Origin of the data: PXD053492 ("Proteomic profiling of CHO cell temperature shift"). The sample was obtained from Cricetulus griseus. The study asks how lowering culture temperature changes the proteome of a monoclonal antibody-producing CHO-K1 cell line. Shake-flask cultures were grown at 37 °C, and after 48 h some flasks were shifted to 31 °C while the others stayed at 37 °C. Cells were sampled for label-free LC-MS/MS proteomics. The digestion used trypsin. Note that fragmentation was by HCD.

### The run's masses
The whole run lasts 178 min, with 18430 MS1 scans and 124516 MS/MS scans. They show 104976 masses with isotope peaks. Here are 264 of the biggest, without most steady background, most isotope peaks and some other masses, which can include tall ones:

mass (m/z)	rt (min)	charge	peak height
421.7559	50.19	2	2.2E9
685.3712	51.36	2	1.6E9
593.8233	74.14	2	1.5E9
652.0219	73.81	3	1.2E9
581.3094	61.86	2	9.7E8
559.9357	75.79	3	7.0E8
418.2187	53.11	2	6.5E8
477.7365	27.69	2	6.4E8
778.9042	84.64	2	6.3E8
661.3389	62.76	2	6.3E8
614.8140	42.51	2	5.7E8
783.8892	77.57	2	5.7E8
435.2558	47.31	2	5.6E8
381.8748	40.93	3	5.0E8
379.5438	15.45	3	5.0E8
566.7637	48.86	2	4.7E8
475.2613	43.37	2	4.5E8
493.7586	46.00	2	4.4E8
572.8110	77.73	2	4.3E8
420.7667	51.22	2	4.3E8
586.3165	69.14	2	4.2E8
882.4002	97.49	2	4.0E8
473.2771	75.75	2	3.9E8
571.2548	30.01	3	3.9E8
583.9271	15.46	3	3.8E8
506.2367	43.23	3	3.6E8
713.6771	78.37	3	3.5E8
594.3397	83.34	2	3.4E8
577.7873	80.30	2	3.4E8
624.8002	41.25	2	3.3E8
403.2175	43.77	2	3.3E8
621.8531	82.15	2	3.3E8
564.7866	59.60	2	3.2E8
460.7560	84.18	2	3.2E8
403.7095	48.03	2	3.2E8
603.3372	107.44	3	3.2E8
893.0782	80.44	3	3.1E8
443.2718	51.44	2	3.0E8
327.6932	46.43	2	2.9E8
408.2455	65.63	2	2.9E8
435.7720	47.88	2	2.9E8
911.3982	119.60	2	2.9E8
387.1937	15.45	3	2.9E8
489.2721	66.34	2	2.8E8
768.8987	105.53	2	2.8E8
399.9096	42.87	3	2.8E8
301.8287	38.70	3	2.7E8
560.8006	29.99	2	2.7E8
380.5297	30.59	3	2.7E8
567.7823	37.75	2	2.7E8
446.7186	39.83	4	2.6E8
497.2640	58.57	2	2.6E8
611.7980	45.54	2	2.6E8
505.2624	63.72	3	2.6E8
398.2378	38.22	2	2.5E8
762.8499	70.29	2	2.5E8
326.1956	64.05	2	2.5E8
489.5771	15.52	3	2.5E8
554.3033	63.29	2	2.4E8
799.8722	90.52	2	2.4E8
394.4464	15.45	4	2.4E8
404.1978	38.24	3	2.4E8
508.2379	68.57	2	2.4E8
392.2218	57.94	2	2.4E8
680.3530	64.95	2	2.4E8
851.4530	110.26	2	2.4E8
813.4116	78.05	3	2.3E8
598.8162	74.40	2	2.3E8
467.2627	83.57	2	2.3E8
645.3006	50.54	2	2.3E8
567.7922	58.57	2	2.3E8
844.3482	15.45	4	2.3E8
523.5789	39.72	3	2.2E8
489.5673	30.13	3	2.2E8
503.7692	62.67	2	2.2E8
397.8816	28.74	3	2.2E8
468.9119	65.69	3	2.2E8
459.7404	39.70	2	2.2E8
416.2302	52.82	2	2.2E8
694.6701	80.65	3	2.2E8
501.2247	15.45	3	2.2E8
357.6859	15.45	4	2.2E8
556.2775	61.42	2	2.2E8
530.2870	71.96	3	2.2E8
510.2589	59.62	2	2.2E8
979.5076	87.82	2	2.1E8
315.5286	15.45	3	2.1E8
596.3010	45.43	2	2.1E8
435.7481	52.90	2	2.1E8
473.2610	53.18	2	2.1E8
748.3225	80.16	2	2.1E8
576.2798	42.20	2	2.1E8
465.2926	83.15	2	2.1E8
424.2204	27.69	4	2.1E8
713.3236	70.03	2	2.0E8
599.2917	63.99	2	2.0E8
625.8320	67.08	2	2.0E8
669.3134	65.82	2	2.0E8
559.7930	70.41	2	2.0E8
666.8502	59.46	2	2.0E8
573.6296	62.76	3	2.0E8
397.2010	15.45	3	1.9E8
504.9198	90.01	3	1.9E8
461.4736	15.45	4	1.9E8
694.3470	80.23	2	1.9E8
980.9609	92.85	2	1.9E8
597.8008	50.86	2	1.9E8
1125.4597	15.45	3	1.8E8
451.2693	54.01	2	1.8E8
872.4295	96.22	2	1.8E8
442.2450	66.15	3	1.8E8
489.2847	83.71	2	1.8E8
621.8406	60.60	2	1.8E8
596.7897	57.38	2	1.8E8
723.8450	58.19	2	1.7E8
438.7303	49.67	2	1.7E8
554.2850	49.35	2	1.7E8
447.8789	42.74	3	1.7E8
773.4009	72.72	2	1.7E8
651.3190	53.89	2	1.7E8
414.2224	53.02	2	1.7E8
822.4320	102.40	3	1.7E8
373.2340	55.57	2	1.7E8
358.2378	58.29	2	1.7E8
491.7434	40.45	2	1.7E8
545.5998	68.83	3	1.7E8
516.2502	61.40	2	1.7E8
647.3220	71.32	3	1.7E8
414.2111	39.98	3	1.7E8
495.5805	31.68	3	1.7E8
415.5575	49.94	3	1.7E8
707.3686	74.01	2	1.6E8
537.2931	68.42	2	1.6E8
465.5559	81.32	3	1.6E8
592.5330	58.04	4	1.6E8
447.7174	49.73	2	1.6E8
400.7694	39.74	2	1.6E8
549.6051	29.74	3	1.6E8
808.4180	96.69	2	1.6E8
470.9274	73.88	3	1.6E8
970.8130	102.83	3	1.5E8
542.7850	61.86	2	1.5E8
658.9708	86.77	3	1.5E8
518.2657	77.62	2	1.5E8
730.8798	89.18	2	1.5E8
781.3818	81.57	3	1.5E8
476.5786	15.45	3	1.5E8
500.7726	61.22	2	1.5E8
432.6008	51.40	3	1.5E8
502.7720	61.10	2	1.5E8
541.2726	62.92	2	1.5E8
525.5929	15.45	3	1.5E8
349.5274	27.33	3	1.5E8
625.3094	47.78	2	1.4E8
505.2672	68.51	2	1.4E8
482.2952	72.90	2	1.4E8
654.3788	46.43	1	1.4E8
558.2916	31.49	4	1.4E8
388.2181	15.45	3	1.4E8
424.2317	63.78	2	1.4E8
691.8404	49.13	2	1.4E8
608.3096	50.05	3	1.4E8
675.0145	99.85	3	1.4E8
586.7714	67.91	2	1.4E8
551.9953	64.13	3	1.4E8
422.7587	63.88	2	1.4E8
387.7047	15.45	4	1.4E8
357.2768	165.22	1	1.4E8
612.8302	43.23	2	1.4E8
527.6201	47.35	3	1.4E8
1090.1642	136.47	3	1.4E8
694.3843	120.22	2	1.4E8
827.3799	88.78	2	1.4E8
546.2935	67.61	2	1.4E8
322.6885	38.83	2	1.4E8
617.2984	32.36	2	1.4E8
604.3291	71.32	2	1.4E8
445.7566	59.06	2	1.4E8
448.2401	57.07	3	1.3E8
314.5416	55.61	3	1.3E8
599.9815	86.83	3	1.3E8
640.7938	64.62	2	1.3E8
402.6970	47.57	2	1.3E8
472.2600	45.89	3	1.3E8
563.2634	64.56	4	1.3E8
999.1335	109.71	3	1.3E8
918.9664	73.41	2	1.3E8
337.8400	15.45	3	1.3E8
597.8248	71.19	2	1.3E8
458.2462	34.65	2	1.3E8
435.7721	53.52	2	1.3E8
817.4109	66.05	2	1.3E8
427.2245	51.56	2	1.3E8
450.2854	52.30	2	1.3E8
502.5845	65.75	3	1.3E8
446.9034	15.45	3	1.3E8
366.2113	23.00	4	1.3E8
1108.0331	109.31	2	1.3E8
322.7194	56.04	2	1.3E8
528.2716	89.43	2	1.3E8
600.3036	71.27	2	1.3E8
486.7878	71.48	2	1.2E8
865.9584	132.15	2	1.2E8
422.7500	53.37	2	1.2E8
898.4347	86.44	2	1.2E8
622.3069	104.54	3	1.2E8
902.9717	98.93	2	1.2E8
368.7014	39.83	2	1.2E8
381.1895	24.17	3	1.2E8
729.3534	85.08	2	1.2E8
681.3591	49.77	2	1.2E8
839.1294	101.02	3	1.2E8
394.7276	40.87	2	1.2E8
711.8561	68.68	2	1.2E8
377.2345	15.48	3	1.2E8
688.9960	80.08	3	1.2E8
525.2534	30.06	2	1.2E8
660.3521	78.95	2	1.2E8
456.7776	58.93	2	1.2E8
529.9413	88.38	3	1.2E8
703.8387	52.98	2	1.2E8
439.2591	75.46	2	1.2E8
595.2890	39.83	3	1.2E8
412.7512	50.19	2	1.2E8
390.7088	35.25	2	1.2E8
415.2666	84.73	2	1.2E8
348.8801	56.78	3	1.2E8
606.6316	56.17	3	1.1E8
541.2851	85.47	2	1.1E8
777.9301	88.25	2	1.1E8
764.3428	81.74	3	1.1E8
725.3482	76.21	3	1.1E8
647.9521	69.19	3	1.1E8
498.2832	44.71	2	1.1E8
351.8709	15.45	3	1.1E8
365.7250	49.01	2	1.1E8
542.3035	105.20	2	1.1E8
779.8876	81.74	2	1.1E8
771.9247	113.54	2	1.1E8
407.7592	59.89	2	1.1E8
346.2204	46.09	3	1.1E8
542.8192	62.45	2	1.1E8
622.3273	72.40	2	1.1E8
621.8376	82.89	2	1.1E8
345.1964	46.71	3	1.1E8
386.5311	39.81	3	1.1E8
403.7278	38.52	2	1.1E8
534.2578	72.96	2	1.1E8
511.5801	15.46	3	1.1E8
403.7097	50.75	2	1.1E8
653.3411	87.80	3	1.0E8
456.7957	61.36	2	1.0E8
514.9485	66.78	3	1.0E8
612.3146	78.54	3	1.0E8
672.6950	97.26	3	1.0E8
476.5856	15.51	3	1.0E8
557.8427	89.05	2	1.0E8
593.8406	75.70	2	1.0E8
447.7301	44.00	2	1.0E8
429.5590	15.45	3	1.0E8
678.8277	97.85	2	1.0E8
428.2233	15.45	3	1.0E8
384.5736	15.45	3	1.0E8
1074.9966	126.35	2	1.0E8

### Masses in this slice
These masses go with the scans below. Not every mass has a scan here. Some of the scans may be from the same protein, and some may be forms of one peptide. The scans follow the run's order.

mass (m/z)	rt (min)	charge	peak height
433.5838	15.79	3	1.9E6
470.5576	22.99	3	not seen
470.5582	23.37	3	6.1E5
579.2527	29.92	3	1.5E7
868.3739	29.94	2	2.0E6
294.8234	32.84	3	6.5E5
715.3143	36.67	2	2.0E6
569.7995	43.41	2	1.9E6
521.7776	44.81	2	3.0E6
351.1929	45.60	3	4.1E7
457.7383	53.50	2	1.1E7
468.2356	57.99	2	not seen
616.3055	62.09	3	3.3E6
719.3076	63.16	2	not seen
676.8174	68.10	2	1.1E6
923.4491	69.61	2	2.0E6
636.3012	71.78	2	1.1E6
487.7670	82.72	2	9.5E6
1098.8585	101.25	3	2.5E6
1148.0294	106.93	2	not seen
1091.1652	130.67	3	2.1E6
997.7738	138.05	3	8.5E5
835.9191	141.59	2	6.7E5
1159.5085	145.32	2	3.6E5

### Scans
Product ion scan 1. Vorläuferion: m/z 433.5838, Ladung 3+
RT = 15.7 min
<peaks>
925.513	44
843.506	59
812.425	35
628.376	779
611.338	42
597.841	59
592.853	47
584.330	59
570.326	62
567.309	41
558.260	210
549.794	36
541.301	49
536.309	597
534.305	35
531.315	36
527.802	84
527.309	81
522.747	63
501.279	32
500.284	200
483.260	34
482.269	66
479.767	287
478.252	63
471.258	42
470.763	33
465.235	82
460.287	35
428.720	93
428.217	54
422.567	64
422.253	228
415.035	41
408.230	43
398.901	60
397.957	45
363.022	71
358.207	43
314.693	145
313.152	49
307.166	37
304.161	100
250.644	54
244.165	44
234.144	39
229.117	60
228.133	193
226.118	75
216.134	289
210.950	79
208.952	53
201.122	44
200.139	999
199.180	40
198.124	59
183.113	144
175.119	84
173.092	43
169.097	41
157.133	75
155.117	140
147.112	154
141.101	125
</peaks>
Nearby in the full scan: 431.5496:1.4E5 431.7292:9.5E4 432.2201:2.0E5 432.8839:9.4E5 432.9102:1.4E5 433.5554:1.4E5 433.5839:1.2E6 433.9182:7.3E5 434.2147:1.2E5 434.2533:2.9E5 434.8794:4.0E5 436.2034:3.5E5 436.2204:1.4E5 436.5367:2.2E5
Peptide call: NILDSKPAANKK
Posterior probability: 99%
Source protein: Coronin (Coro1c, G3HI96)
Fragment assignments:
- a2, 200.139
- y6, 628.376
- y10++, 536.309
- int. SK, 216.134
- y9++, 479.767
- y8++, 422.253
- b2, 228.133
- y1, 147.112
- y6++, 314.693
- int. PA-CO, 141.101
- y10-NH3++, 527.802
- y10-H2O++, 527.309
- int. PAANK, 482.269
- int. LD, 229.117
- y11-NH3++, 584.330
- int. SK-H2O, 198.124
- y8, 843.506
- y11++, 592.853
- int. LD-CO, 201.122
- y9-NH3++, 471.258
- int. PA, 169.097
- y5, 531.315
- y4, 460.287
- y9-H2O++, 470.763

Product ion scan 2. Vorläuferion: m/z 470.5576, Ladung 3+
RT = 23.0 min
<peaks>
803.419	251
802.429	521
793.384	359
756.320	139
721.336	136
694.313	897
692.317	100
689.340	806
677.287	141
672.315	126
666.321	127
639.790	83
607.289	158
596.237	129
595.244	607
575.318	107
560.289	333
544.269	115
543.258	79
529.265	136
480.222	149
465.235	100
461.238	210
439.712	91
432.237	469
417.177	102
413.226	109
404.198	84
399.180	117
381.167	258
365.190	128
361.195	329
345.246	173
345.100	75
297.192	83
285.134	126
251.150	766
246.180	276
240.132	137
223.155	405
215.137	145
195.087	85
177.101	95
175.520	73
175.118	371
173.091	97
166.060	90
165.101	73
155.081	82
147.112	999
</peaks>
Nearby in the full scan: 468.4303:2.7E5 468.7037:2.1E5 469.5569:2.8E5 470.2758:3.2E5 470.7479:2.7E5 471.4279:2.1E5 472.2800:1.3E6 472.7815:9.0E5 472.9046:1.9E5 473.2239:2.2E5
Peptide call: IHNQNNEQAWR
Posterior probability: 99%
Source protein: Holocytochrome c-type synthase (LOC100763541, G3IDF9)
Fragment assignments:
- y5, 689.340
- b2, 251.150
- y3, 432.237
- a2, 223.155
- y1, 175.118
- y4, 560.289
- y2, 361.195
- b5, 607.289
- b6, 721.336
- b3, 365.190
- y5-NH3, 672.315
- b7-NH3++, 417.177
- y10-H2O++, 639.790
- y4-NH3, 543.258
Likely also present: HLNDDVVK/2 at m/z 470.25, with y1 147.112, y2 246.180, y3 345.246, b5 595.244, b6 694.313, b7 793.384, y7 802.429

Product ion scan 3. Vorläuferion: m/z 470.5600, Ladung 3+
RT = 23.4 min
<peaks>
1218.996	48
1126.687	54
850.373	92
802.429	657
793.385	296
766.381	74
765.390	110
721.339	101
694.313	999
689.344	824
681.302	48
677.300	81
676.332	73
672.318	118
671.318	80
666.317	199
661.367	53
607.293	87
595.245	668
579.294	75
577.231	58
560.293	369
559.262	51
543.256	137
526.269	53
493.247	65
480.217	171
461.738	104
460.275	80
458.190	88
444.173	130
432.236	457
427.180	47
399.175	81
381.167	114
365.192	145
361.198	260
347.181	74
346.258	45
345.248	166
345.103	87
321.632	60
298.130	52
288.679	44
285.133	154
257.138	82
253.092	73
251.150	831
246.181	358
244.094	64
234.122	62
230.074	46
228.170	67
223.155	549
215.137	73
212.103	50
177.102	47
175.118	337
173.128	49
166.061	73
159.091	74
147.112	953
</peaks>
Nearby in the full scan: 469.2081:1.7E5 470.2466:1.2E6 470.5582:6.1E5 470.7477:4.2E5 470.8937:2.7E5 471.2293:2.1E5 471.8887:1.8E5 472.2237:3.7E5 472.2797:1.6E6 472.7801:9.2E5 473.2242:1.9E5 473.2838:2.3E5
Same precursor as scan 2 and at about the same time. Recurring here: that scan's b3, b5, b6, y1, y2, y3, y4 and y5.
Peptide call: IHNQNNEQAWR
Posterior probability: 99%
Source protein: Holocytochrome c-type synthase (LOC100763541, G3IDF9)
Fragment assignments:
- b2, 251.150
- y5, 689.344
- a2, 223.155
- y3, 432.236
- y4, 560.293
- y1, 175.118
- y2, 361.198
- b3, 365.192
- y5-NH3, 672.318
- b6, 721.339
- b7, 850.373
- b5, 607.293
- y5-H2O, 671.318
- a5, 579.294
- imm. W, 159.091
- b3-H2O, 347.181
- b4, 493.247
Likely also present: HLNDDVVK/2 at m/z 470.25, with y1 147.112, y2 246.181, y3 345.248, y4 460.275, b4 480.217, b5 595.245, b6 694.313, b7 793.385, y7 802.429

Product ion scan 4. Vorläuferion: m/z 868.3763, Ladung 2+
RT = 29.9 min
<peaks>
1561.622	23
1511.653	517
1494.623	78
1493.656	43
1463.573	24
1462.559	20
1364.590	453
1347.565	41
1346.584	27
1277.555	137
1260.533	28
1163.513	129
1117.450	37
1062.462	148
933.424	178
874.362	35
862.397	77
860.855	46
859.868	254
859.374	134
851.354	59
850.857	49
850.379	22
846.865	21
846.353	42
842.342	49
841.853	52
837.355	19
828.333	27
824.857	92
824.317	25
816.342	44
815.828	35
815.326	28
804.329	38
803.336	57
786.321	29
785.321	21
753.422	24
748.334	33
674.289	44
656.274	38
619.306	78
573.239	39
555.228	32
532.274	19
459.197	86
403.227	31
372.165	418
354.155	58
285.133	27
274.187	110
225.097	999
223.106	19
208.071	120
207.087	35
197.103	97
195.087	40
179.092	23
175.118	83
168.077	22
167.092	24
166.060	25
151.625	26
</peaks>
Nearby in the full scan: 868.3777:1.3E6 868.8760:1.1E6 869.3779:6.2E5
Peptide call: SHFSNTEANESEEVR
Posterior probability: 99%
Source protein: Calpain, small subunit 1 (A0A8C2MLT8)
Fragment assignments:
- b2, 225.097
- y13, 1511.653
- y12, 1364.590
- b3, 372.165
- precursor-NH3++, 859.868
- y8, 933.424
- y9, 1062.462
- y11, 1277.555
- precursor-H2O++, 859.374
- y10, 1163.513
- y2, 274.187
- a2, 197.103
- y14++, 824.857
- b4, 459.197
- y1, 175.118
- y13-NH3, 1494.623
- y5, 619.306
- y7, 862.397
- b3-H2O, 354.155
- b7, 803.336
- y14-NH3++, 816.342
- b6, 674.289
- y13-H2O, 1493.656
- y12-NH3, 1347.565
- b5, 573.239
- b6-H2O, 656.274
- b10, 1117.450
- b8, 874.362
- b2-H2O, 207.087
- y6, 748.334
- b5-H2O, 555.228
- y3, 403.227
- y11-NH3, 1260.533
- int. HF, 285.133
- y12-H2O, 1346.584
- b13 isotope, 1463.573
- b14, 1561.622
- b7-H2O, 785.321
- b13, 1462.559
- y4, 532.274

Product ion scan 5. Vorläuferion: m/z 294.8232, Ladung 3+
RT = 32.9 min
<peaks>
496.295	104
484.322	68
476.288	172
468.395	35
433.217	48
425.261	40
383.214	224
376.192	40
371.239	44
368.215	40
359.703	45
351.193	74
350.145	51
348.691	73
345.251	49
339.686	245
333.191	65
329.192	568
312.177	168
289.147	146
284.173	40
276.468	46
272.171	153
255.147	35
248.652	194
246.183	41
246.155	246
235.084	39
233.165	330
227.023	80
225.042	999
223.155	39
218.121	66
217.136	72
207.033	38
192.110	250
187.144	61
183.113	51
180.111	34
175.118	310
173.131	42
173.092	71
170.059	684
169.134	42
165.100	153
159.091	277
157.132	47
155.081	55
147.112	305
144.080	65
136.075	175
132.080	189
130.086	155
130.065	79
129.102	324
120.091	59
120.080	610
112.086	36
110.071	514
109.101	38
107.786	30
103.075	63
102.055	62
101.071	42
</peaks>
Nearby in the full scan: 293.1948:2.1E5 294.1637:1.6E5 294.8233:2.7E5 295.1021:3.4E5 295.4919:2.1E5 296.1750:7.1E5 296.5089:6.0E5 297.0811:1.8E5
Peptide call: WEALHAR
Posterior probability: 99%
Source protein: Holocytochrome c-type synthase (LOC100763541, G3IDF9)
Fragment assignments:
- imm. H, 110.071
- y1, 175.118
- imm. W, 159.091
- y3++, 192.110
- y2, 246.155
- y6-H2O++, 339.686
- y3, 383.214
- y4++, 248.652
- precursor-NH3+++, 289.147
- y4, 496.295
- y6++, 348.691
- imm. E, 102.055
- y5++, 284.173
- imm. R-NH3, 112.086

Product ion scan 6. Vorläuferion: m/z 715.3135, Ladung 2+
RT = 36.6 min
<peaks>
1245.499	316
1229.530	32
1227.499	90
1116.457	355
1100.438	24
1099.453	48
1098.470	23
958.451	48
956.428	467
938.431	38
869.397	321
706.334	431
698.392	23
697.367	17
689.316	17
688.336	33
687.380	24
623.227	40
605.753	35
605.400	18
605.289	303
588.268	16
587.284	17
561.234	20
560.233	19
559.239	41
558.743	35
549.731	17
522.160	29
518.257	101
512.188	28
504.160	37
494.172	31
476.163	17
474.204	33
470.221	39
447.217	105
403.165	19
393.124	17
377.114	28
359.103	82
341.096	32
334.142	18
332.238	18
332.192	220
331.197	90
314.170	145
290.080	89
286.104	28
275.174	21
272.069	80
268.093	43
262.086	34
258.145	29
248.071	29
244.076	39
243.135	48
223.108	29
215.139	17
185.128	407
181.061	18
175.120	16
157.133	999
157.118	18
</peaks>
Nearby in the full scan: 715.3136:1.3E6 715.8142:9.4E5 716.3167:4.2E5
Peptide call: AIEC[Carbamidomethyl]SYTSADGQK
Posterior probability: 99%
Source protein: 7-dehydrocholesterol reductase (Dhcr7, A0A9J7JLT9)
Fragment assignments:
- a2, 157.133
- y9, 956.428
- y7, 706.334
- b2, 185.128
- y10, 1116.457
- y8, 869.397
- y11, 1245.499
- y6, 605.289
- y3, 332.192
- b3, 314.170
- y4, 447.217
- y5, 518.257
- y11-H2O, 1227.499
- int. EC[Carbamidomethyl], 290.080
- int. EC[Carbamidomethyl]S-H2O, 359.103
- int. EC[Carbamidomethyl]-H2O, 272.069
- int. IE, 243.135
- int. EC[Carbamidomethyl]-CO, 262.086
- b4, 474.204
- int. C[Carbamidomethyl]S, 248.071
- y2-NH3, 258.145
- int. EC[Carbamidomethyl]S, 377.114
- y2, 275.174
- b5, 561.234
- int. IEC[Carbamidomethyl], 403.165
- int. IE-CO, 215.139
- y7-NH3, 689.316
- y10-H2O++, 549.731
- y6-H2O, 587.284
- y6-NH3, 588.268

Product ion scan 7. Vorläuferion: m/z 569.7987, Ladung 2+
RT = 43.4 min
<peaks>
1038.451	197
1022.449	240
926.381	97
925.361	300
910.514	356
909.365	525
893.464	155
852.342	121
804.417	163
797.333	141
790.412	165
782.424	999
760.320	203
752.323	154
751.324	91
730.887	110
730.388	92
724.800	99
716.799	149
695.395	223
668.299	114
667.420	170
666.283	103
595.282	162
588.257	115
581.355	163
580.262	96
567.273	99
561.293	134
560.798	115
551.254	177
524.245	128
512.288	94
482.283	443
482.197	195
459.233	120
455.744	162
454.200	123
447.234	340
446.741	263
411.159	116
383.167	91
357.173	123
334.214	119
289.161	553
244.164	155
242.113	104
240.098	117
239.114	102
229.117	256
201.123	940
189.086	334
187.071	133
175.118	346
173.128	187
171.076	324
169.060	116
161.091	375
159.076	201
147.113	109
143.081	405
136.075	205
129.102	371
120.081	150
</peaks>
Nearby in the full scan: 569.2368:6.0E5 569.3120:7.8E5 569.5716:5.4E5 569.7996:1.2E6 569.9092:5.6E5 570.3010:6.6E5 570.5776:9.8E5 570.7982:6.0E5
Peptide call: DLQSNVGHLR
Posterior probability: 99%
Source protein: ATP-dependent 6-phosphofructokinase (Pfkp, G3GR86)
Fragment assignments:
- y7, 782.424
- a2, 201.123
- y4, 482.283
- y1, 175.118
- y8-NH3++, 447.234
- y8-H2O++, 446.741
- b2, 229.117
- y6, 695.395
- y5, 581.355
- y8++, 455.744
- y8-NH3, 893.464
- precursor-NH3++, 561.293
- b3, 357.173
- precursor-H2O++, 560.798
- y9++, 512.288

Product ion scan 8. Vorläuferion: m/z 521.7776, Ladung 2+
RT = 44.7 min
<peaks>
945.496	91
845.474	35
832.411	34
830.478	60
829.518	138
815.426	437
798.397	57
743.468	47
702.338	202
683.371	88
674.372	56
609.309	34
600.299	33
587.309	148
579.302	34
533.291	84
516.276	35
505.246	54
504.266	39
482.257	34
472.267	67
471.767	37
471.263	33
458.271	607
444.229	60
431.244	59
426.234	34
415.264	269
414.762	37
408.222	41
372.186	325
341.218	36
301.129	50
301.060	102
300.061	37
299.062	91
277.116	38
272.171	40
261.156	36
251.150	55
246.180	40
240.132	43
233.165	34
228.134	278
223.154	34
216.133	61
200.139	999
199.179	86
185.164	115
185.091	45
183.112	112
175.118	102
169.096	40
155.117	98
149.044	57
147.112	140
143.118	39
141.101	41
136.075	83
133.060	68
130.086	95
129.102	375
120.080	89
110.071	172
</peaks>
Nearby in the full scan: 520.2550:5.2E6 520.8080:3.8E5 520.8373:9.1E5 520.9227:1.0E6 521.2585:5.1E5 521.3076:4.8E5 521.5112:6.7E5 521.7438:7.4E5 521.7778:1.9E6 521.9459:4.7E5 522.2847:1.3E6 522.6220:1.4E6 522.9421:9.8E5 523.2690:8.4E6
Compared with scan 1, this peptide measures about 256.19 Da lighter. Shared peaks include that scan's b2. Moved by the same mass, divided by the ion's charge: scan 1's y6 to 372.186 (y4 here), y8 to 587.309 (y6 here), y10++ to 408.222 (y8++ here).
Peptide call: NILDSKPAAN
Posterior probability: 98%
Source protein: Coronin (Coro1c, G3HI96)
Fragment assignments:
- a2, 200.139
- y8, 815.426
- y4, 372.186
- b2, 228.134
- y7, 702.338
- y6, 587.309
- y1, 133.060
- y8-NH3, 798.397
- int. PAA, 240.132
- y8++, 408.222
- b3, 341.218

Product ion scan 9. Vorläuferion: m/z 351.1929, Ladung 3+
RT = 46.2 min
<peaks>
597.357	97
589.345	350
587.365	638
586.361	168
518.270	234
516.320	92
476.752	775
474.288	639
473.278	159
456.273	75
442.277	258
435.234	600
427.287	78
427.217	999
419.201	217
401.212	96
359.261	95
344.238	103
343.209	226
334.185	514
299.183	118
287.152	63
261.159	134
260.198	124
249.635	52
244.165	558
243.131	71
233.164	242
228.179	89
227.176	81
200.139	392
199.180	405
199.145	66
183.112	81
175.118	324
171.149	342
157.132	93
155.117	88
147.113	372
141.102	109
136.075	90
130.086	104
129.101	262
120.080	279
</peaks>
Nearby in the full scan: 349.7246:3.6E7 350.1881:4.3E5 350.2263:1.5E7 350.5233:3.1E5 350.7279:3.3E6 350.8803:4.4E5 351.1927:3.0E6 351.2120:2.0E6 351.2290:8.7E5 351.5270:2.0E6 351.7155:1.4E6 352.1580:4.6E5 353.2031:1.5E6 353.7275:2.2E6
Peptide call: none found

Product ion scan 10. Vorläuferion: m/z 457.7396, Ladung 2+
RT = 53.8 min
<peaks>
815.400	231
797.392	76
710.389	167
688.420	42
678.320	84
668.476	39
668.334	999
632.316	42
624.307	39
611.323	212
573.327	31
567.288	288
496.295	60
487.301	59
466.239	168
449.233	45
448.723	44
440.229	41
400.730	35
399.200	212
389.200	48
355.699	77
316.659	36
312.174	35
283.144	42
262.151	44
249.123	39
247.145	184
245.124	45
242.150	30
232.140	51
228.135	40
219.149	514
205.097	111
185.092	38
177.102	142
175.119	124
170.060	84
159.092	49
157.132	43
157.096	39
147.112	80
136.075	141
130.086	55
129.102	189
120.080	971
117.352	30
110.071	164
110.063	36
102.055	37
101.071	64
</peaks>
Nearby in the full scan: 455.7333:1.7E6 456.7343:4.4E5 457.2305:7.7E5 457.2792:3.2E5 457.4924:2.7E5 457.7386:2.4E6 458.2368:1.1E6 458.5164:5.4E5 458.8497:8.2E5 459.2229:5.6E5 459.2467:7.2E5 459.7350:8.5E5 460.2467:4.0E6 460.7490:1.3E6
Peptide call: VFTTGFSR
Posterior probability: 99%
Source protein: Coronin (Coro1c, G3HI96)
Fragment assignments:
- y6, 668.334
- imm. F, 120.080
- a2, 219.149
- y5, 567.288
- y7, 815.400
- y7-H2O++, 399.200
- b2, 247.145
- y4, 466.239
- int. GF-CO, 177.102
- y1, 175.119
- int. GF, 205.097
- y7-H2O, 797.392
- b4, 449.233
- y2-NH3, 245.124
- y2, 262.151
- int. FT, 249.123

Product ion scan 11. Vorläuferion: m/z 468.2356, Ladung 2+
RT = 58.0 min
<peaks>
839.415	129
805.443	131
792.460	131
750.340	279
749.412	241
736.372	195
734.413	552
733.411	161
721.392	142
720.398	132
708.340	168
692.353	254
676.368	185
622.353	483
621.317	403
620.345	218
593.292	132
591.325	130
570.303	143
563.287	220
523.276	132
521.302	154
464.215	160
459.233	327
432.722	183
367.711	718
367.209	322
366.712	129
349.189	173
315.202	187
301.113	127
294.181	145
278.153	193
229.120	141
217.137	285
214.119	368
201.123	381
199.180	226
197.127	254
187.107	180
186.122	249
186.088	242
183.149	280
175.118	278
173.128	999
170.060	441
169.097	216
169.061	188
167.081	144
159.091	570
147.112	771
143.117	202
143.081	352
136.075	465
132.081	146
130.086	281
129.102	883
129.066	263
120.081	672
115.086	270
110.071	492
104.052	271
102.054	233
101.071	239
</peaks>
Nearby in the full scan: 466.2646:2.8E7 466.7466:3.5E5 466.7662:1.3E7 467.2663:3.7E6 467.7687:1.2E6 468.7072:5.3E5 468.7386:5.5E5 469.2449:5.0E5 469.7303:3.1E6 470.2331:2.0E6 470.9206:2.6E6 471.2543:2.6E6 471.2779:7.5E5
Peptide call: QMLVDMAK
Posterior probability: 99%
Source protein: Palmitoyltransferase (Zdhhc15, A0A061HVX4)
Fragment assignments:
- y1-H2O, 129.102
- y1, 147.112
- y2-NH3, 201.123
- precursor-H2O++, 459.233
- y1-NH3, 130.086
- imm. M, 104.052
- a1, 101.071
- y5, 563.287
- y6, 676.368
- y3, 349.189
- y4, 464.215

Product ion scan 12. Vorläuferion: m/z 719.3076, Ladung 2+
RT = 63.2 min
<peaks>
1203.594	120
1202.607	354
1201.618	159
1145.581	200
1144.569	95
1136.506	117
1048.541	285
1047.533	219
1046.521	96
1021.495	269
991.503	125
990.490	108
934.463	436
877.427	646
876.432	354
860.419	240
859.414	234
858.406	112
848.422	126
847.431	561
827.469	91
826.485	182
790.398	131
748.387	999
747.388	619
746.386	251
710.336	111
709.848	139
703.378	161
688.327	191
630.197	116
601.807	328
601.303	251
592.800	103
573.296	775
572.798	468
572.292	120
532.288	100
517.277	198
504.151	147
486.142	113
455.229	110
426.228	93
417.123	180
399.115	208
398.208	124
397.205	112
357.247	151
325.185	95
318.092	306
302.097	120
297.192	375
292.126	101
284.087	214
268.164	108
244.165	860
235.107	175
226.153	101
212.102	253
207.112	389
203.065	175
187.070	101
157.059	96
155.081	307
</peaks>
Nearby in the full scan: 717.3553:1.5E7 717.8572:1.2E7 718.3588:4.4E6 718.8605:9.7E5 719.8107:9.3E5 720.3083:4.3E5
Peptide call: [Acetyl]-GSDDSSGSSVC[Carbamidomethyl]LPK
Posterior probability: 99%
Source protein: ATP-dependent 6-phosphofructokinase (Pfkp, G3GR86)
Fragment assignments:
- y2, 244.165
- y8, 847.431
- y9, 934.463
- int. SDD, 318.092
- y10, 1021.495
- b3-H2O, 284.087
- b4-H2O, 399.115
- y4, 517.277
- b4, 417.123
- y6, 703.378
- y3, 357.247
- b5, 504.151
- y7, 790.398
- b3, 302.097
- y11, 1136.506
- b7-H2O, 630.197
- b5-H2O, 486.142
- b2, 187.070
- y2-H2O, 226.153

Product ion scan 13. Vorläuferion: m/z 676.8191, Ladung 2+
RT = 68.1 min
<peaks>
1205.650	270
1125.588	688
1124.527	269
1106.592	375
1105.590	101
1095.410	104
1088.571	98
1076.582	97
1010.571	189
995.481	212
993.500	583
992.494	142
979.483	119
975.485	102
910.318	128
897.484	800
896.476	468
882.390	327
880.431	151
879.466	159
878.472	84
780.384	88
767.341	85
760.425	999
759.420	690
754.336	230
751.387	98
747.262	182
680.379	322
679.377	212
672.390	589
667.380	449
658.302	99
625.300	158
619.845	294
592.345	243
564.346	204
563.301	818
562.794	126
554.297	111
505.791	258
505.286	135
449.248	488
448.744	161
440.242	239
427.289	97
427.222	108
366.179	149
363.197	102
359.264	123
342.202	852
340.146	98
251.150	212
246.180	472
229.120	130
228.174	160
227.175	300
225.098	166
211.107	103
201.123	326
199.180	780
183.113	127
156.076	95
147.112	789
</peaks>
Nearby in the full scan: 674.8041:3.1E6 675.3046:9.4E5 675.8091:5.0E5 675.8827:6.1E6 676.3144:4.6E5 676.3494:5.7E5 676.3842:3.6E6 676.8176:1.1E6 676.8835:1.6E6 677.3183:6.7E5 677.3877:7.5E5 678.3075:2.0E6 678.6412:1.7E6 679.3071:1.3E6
Peptide call: EVELQEFDSTR
Posterior probability: 90%
Source protein: DnaJ homolog subfamily A member 2 (Dnaja2, A0A8C2MJR1)
Fragment assignments:
- y7, 882.390
- a2, 201.123
- y9, 1124.527
- y6, 754.336
- y8, 995.481
- y5, 625.300
- b2, 229.120
- b2-H2O, 211.107
- y3, 363.197
- b3-H2O, 340.146

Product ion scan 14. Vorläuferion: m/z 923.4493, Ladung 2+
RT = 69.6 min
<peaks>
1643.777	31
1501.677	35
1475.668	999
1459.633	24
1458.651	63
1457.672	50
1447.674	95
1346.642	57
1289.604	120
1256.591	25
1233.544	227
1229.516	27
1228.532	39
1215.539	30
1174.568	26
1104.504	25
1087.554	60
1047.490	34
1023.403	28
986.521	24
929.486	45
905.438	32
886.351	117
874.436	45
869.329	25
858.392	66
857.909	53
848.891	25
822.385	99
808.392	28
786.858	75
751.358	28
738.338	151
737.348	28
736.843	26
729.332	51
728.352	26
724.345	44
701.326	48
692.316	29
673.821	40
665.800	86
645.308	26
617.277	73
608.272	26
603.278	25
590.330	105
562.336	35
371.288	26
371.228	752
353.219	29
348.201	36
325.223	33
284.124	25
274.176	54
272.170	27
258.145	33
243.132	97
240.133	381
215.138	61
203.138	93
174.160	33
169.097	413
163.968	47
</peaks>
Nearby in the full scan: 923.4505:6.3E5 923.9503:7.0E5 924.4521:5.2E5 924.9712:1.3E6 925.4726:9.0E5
Peptide call: LEPLHPNQGTSDGEPAAI
Posterior probability: 99%
Source protein: ATP-dependent 6-phosphofructokinase (Pfkp, G3GR86)
Fragment assignments:
- b14, 1475.668
- y4, 371.228
- int. PA, 169.097
- int. PAA, 240.133
- b14++, 738.338
- b12, 1289.604
- b5, 590.330
- b16++, 822.385
- b2, 243.132
- a14, 1447.674
- y2, 203.138
- b15++, 786.858
- y17-NH3++, 858.392
- b14-NH3, 1458.651
- a2, 215.138
- b10, 1087.554
- b13, 1346.642
- y3, 274.176
- b17++, 857.909
- b14-H2O++, 729.332
- b14-H2O, 1457.672
- b8, 929.486
- b13++, 673.821
- int. PLH, 348.201
- a5, 562.336
- b16, 1643.777
- y4-H2O, 353.219
- b12++, 645.308
- b11, 1174.568
- y13, 1256.591
- int. GEP, 284.124
- b17-H2O++, 848.891
- b9, 986.521

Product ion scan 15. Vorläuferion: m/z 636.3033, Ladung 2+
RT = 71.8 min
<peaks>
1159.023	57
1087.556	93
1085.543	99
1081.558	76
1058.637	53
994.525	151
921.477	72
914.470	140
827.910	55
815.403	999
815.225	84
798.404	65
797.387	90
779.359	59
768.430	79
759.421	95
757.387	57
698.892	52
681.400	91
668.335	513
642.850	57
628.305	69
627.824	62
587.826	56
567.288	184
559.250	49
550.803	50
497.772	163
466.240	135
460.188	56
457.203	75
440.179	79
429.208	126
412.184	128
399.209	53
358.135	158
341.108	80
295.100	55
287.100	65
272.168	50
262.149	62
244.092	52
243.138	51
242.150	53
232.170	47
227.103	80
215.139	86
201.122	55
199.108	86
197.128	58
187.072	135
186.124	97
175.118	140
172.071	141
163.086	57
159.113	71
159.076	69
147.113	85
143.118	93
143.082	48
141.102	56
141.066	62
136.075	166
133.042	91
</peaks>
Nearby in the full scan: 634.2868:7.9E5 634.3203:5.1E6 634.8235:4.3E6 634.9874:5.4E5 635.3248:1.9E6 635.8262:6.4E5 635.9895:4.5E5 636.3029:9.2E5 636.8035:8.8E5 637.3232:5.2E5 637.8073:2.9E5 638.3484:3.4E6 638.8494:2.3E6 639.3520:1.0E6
Relative to scan 10, this peptide measures about 357.13 Da heavier. The peaks in common include scan 10's y1, y2, y4, y5, y6 and y7.
Peptide call: ADGNVFTTGFSR
Posterior probability: 99%
Source protein: Coronin (Coro1c, G3HI96)
Fragment assignments:
- y7, 815.403
- y6, 668.335
- y5, 567.288
- b4, 358.135
- int. GN, 172.071
- y8, 914.470
- y1, 175.118
- y4, 466.240
- b2, 187.072
- a5, 429.208
- y10, 1085.543
- y7-H2O, 797.387
- b4-NH3, 341.108
- b5-NH3, 440.179
- b5, 457.203
- a2, 159.076
- int. DGN, 287.100
- y2, 262.149
- b3, 244.092

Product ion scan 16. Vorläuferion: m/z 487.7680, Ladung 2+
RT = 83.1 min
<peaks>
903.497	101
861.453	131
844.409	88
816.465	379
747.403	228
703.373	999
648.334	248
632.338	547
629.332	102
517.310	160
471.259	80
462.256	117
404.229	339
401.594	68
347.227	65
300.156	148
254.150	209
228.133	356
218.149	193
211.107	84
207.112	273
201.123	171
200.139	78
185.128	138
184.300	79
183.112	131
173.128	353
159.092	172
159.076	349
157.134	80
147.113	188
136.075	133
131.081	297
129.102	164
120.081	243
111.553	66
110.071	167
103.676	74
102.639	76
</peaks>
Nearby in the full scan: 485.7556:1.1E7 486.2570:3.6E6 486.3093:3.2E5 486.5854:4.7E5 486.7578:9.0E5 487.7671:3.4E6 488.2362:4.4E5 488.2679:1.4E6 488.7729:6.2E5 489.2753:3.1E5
Peptide call: ASLADIWAK
Posterior probability: 99%
Source protein: 7-dehydrocholesterol reductase (Dhcr7, A0A9J7JLT9)
Fragment assignments:
- y6, 703.373
- y5, 632.338
- y7, 816.465
- b2, 159.076
- y3, 404.229
- a2, 131.081
- b3-H2O, 254.150
- y2, 218.149
- y1, 147.113
- imm. W, 159.092
- y2-NH3, 201.123
- y1-H2O, 129.102
- y4, 517.310
- int. LAD, 300.156
- int. LA, 185.128
- y8, 903.497
- int. LA-CO, 157.134
- y2-H2O, 200.139
Likely also present: LNVWDLSK/2 at m/z 487.77, with b2 228.133, y3 347.227, y4 462.256, y5 648.334, y6 747.403

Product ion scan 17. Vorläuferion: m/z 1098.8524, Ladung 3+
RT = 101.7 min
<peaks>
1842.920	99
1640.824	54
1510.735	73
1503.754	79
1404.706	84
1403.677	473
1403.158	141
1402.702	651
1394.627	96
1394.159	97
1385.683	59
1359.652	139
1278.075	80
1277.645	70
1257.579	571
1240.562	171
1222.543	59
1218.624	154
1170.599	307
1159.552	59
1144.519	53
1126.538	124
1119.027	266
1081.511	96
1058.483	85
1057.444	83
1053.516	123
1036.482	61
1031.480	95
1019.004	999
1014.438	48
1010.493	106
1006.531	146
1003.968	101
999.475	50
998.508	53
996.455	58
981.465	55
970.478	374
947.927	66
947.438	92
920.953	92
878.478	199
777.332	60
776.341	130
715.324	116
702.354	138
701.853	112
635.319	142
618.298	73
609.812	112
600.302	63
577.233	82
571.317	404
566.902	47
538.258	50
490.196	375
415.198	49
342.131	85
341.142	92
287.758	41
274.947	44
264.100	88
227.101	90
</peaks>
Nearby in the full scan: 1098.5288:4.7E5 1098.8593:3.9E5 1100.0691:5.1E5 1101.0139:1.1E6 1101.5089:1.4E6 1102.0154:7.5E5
Peptide call: DKENLDPSNLMPPPNQTPSPDQPFALSTSR at M+1
Posterior probability: 85%
Other possibilities: none of these, probability 15%
Source protein: Holocytochrome c-type synthase (LOC100763541, G3IDF9)
Fragment assignments:
- y19++, 1019.004
- y13, 1402.702
- b11, 1257.579
- y18++, 970.478
- y8, 878.478
- b11-NH3, 1240.562
- y11, 1218.624
- y9, 1006.531
- int. PPPNQT, 635.319
- y13++ isotope, 702.354
- b10, 1126.538
- b6, 715.324
- y11++, 609.812
- y13++, 701.853
- y19-NH3++, 1010.493
- y17, 1842.920
- b2-NH3, 227.101
- y14, 1503.754
- b5, 600.302
- y13-NH3, 1385.683
- b21++, 1144.519

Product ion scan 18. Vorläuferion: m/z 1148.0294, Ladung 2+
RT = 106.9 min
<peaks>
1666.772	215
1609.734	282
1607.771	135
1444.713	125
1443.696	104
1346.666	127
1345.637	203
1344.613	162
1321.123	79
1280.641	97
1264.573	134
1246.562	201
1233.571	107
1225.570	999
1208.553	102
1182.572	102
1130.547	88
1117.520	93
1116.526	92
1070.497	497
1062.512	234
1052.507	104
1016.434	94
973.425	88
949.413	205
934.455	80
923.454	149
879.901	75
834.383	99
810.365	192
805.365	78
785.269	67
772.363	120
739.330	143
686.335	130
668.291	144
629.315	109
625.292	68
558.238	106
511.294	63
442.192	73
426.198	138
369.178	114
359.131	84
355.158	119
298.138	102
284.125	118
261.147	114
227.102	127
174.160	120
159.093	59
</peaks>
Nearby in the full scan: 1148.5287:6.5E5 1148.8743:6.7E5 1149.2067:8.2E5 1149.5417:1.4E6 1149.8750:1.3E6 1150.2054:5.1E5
Peptide call: KSDLFQDDLYPDTAGPEAALE
Posterior probability: 90%
Source protein: Coronin (Coro1c, G3HI96)
Fragment assignments:
- b10, 1225.570
- y11, 1070.497
- b14, 1609.734
- b9, 1062.512
- b15, 1666.772
- b8, 949.413
- y7, 686.335
- y13, 1346.666
- int. PE, 227.102
- int. AGPE, 355.158
- int. GPE, 284.125
- y2, 261.147
- int. PEAA, 369.178
- y6, 629.315
- y12, 1233.571
- y11-H2O, 1052.507
- int. PEA, 298.138
- b10-NH3, 1208.553
- b7, 834.383
- b18-H2O++, 973.425
- b14++, 805.365
- int. PDTAG, 442.192

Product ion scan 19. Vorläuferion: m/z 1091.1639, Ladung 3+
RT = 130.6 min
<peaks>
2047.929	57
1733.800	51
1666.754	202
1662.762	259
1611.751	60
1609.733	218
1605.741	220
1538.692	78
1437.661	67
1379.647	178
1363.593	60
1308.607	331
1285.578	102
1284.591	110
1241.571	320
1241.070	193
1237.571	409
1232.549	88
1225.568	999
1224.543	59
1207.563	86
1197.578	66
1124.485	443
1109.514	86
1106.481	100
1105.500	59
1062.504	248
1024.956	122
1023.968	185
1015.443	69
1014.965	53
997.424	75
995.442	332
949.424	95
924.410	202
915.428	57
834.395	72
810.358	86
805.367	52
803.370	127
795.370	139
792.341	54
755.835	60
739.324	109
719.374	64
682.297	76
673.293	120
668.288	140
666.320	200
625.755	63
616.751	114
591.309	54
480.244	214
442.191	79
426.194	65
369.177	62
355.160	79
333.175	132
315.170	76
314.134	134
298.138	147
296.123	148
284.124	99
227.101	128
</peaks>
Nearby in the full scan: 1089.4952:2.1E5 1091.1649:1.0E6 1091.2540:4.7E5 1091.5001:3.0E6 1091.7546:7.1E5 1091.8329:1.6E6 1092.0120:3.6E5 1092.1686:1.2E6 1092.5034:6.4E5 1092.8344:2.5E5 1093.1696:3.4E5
Compared with scan 18, the neutral mass is about 976.43 Da heavier. Shared peaks include scan 18's b7, b8, b9, b10, b14, b14++ and b15. Shifted by that mass: that scan's y2 to 1237.571 (y10 here), y6 to 1605.741 (y14 here), y7 to 1662.762 (y15 here).
Peptide call: KSDLFQDDLYPDTAGPEAALEAEEWFEGK
Posterior probability: 99%
Source protein: Coronin (Coro1c, G3HI96)
Fragment assignments:
- b10, 1225.568
- y9, 1124.485
- y10, 1237.571
- y8, 995.442
- y11, 1308.607
- y15, 1662.762
- b9, 1062.504
- y14, 1605.741
- b14, 1609.733
- y4, 480.244
- y7, 924.410
- b15, 1666.754
- y5, 666.320
- y19++, 1023.968
- y12, 1379.647
- int. PEA, 298.138
- y6, 795.370
- b3-NH3, 314.134
- y3, 333.175
- int. PE, 227.101
- y14++, 803.370
- y9-H2O, 1106.481
- int. GPE, 284.124
- b8, 949.424
- b10-H2O, 1207.563
- int. AGPE, 355.160
- int. PDTAG, 442.191
- b13, 1538.692
- y3-H2O, 315.170
- b7, 834.395
- y19-NH3++, 1015.443
- b12, 1437.661
- a10, 1197.578
- b6, 719.374
- int. PEAA, 369.177
- y20++, 1105.500
- b5, 591.309
- y19-H2O++, 1014.965
- b14++, 805.367
- y16, 1733.800

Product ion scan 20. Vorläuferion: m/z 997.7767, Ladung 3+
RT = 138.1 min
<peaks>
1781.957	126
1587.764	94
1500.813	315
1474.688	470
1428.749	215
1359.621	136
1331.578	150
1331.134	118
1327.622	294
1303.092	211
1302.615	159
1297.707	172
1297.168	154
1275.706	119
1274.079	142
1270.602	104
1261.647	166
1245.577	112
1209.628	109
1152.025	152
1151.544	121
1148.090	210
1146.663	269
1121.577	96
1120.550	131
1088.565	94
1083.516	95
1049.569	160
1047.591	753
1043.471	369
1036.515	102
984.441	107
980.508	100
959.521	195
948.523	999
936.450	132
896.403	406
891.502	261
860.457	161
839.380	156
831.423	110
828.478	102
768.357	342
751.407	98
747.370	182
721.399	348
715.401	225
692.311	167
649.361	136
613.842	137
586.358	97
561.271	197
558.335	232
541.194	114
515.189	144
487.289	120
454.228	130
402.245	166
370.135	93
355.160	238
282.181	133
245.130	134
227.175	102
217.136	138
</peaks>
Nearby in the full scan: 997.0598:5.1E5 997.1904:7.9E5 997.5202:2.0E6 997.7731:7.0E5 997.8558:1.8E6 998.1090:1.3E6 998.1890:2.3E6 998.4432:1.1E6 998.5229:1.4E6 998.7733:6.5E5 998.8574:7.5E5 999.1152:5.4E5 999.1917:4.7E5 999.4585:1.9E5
Peptide call: EGSGGGGGMDDIFSHIFGGGLFGFMGNQSR
Posterior probability: 99%
Source protein: DnaJ homolog subfamily A member 2 (Dnaja2, A0A8C2MJR1)
Fragment assignments:
- y14, 1474.688
- y8, 896.403
- y9, 1043.471
- y13, 1327.622
- y5, 561.271
- y6, 692.311
- y25++, 1302.615
- y7, 839.380
- y24++, 1274.079
- y27++, 1359.621
- y21++, 1151.544
- b8-H2O, 541.194
- y23++, 1245.577
- y12, 1270.602
- y19++, 1036.515
- y15, 1587.764
- b5-H2O, 370.135
Likely also present: LMEPIYLVEIQC[Carbamidomethyl]PEQVVGGIYGVLNR/3 at m/z 997.18, with b2 245.130, y3 402.245, y5 558.335, y6 721.399, b6 747.370, b7 860.457, y8 891.502, y9 948.523, b8 959.521, y10 1047.591, b9 1088.565, y11 1146.663, y14 1500.813

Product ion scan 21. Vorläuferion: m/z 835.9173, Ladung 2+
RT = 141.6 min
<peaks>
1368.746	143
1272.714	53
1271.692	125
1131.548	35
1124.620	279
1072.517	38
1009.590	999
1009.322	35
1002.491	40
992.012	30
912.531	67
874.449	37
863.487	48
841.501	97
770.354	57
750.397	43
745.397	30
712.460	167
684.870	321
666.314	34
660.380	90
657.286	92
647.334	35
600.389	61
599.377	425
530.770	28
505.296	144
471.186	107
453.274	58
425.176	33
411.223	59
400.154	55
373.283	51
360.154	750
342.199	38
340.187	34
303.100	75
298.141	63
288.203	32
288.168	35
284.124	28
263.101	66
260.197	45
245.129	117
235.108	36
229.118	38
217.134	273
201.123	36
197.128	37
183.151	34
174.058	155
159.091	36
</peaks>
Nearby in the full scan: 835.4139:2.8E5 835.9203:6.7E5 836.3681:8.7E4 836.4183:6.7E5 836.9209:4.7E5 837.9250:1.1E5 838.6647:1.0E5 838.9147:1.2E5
Peptide call: [Acetyl]-MEPFDPAELPELLK
Posterior probability: 99%
Source protein: DNA primase (Prim1, A0A9J7J944)
Fragment assignments:
- y9, 1009.590
- int. PFD, 360.154
- y5, 599.377
- y12++, 684.870
- y10, 1124.620
- int. PF-CO, 217.134
- y6, 712.460
- b1, 174.058
- y9++, 505.296
- y12, 1368.746
- y11, 1271.692
- int. PF, 245.129
- y7, 841.501
- int. PFDPAE, 657.286
- b2, 303.100
- y8, 912.531
- int. FD, 263.101
- int. PAE, 298.141
- int. PAEL, 411.223
- b3, 400.154
- y3, 373.283
- y2, 260.197
- int. FD-CO, 235.108
- int. ELP, 340.187
- int. DPA, 284.124

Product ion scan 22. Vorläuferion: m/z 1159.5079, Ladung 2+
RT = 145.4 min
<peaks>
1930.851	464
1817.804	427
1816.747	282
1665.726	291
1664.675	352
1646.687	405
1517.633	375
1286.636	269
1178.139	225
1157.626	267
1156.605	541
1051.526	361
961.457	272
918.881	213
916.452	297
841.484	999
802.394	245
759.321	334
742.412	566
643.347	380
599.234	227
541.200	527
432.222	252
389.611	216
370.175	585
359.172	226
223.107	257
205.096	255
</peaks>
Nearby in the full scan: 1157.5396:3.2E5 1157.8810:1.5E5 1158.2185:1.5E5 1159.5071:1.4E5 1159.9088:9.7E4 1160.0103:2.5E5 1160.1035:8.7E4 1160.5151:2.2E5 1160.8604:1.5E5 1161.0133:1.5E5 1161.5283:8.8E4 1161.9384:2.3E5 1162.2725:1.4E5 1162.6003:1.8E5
Peptide call: EGSGGGGGMDDIFSHIFGGGLFGF
Posterior probability: 90%
Source protein: DnaJ homolog subfamily A member 2 (Dnaja2, A0A8C2MJR1)
Fragment assignments:
- y3, 370.175
- b8-H2O, 541.200
- y19, 1930.851
- b17-H2O, 1646.687
- b16, 1517.633
- y10, 1051.526
- b17, 1664.675
- b16++, 759.321
- y2, 223.107
- y2-H2O, 205.096

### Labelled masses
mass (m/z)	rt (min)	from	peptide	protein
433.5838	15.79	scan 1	NILDSKPAANKK	Coro1c
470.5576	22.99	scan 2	IHNQNNEQAWR	Holocytochrome c-type synthase (G3IDF9)
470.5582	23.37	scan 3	IHNQNNEQAWR	Holocytochrome c-type synthase (G3IDF9)
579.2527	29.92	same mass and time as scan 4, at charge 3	SHFSNTEANESEEVR	Calpain, small subunit 1 (A0A8C2MLT8)
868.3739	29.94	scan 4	SHFSNTEANESEEVR	Calpain, small subunit 1 (A0A8C2MLT8)
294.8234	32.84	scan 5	WEALHAR	Holocytochrome c-type synthase (G3IDF9)
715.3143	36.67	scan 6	AIEC[Carbamidomethyl]SYTSADGQK	Dhcr7
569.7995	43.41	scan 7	DLQSNVGHLR	Pfkp
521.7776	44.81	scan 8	NILDSKPAAN	Coro1c
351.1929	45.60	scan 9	no label	-
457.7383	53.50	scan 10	VFTTGFSR	Coro1c
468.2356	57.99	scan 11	QMLVDMAK	Zdhhc15
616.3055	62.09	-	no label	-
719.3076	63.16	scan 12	[Acetyl]-GSDDSSGSSVC[Carbamidomethyl]LPK	Pfkp
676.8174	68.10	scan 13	EVELQEFDSTR	Dnaja2
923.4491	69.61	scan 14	LEPLHPNQGTSDGEPAAI	Pfkp
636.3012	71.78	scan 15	ADGNVFTTGFSR	Coro1c
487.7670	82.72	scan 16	ASLADIWAK	Dhcr7
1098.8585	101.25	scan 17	DKENLDPSNLMPPPNQTPSPDQPFALSTSR at M+1	Holocytochrome c-type synthase (G3IDF9)
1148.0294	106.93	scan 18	KSDLFQDDLYPDTAGPEAALE	Coro1c
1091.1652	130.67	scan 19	KSDLFQDDLYPDTAGPEAALEAEEWFEGK	Coro1c
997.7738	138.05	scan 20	EGSGGGGGMDDIFSHIFGGGLFGFMGNQSR	Dnaja2
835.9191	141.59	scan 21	[Acetyl]-MEPFDPAELPELLK	Prim1
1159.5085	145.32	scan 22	EGSGGGGGMDDIFSHIFGGGLFGF	Dnaja2

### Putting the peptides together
- Scans 1, 8, 10, 15, 18 and 19: 6 peptides of Coronin (Coro1c, G3HI96). These scans cover residues 228-239, 353-381 and 408-419 of its 474 residues.
- Scans 2, 3, 5 and 17: 3 peptides of Holocytochrome c-type synthase (LOC100763541, G3IDF9). These scans cover residues 79-108, 157-167 and 172-178 of its 272 residues.
- Scans 6 and 16: 2 peptides of 7-dehydrocholesterol reductase (Dhcr7, A0A9J7JLT9). These scans cover residues 108-116 and 405-417 of its 503 residues.
- Scans 7, 12 and 14: 3 peptides of ATP-dependent 6-phosphofructokinase (Pfkp, G3GR86). These scans cover residues 2-15, 614-623 and 776-793 of its 793 residues.
- Scans 13, 20 and 22: 3 peptides of DnaJ homolog subfamily A member 2 (Dnaja2, A0A8C2MJR1). These scans cover residues 76-105 and 370-380 of its 412 residues.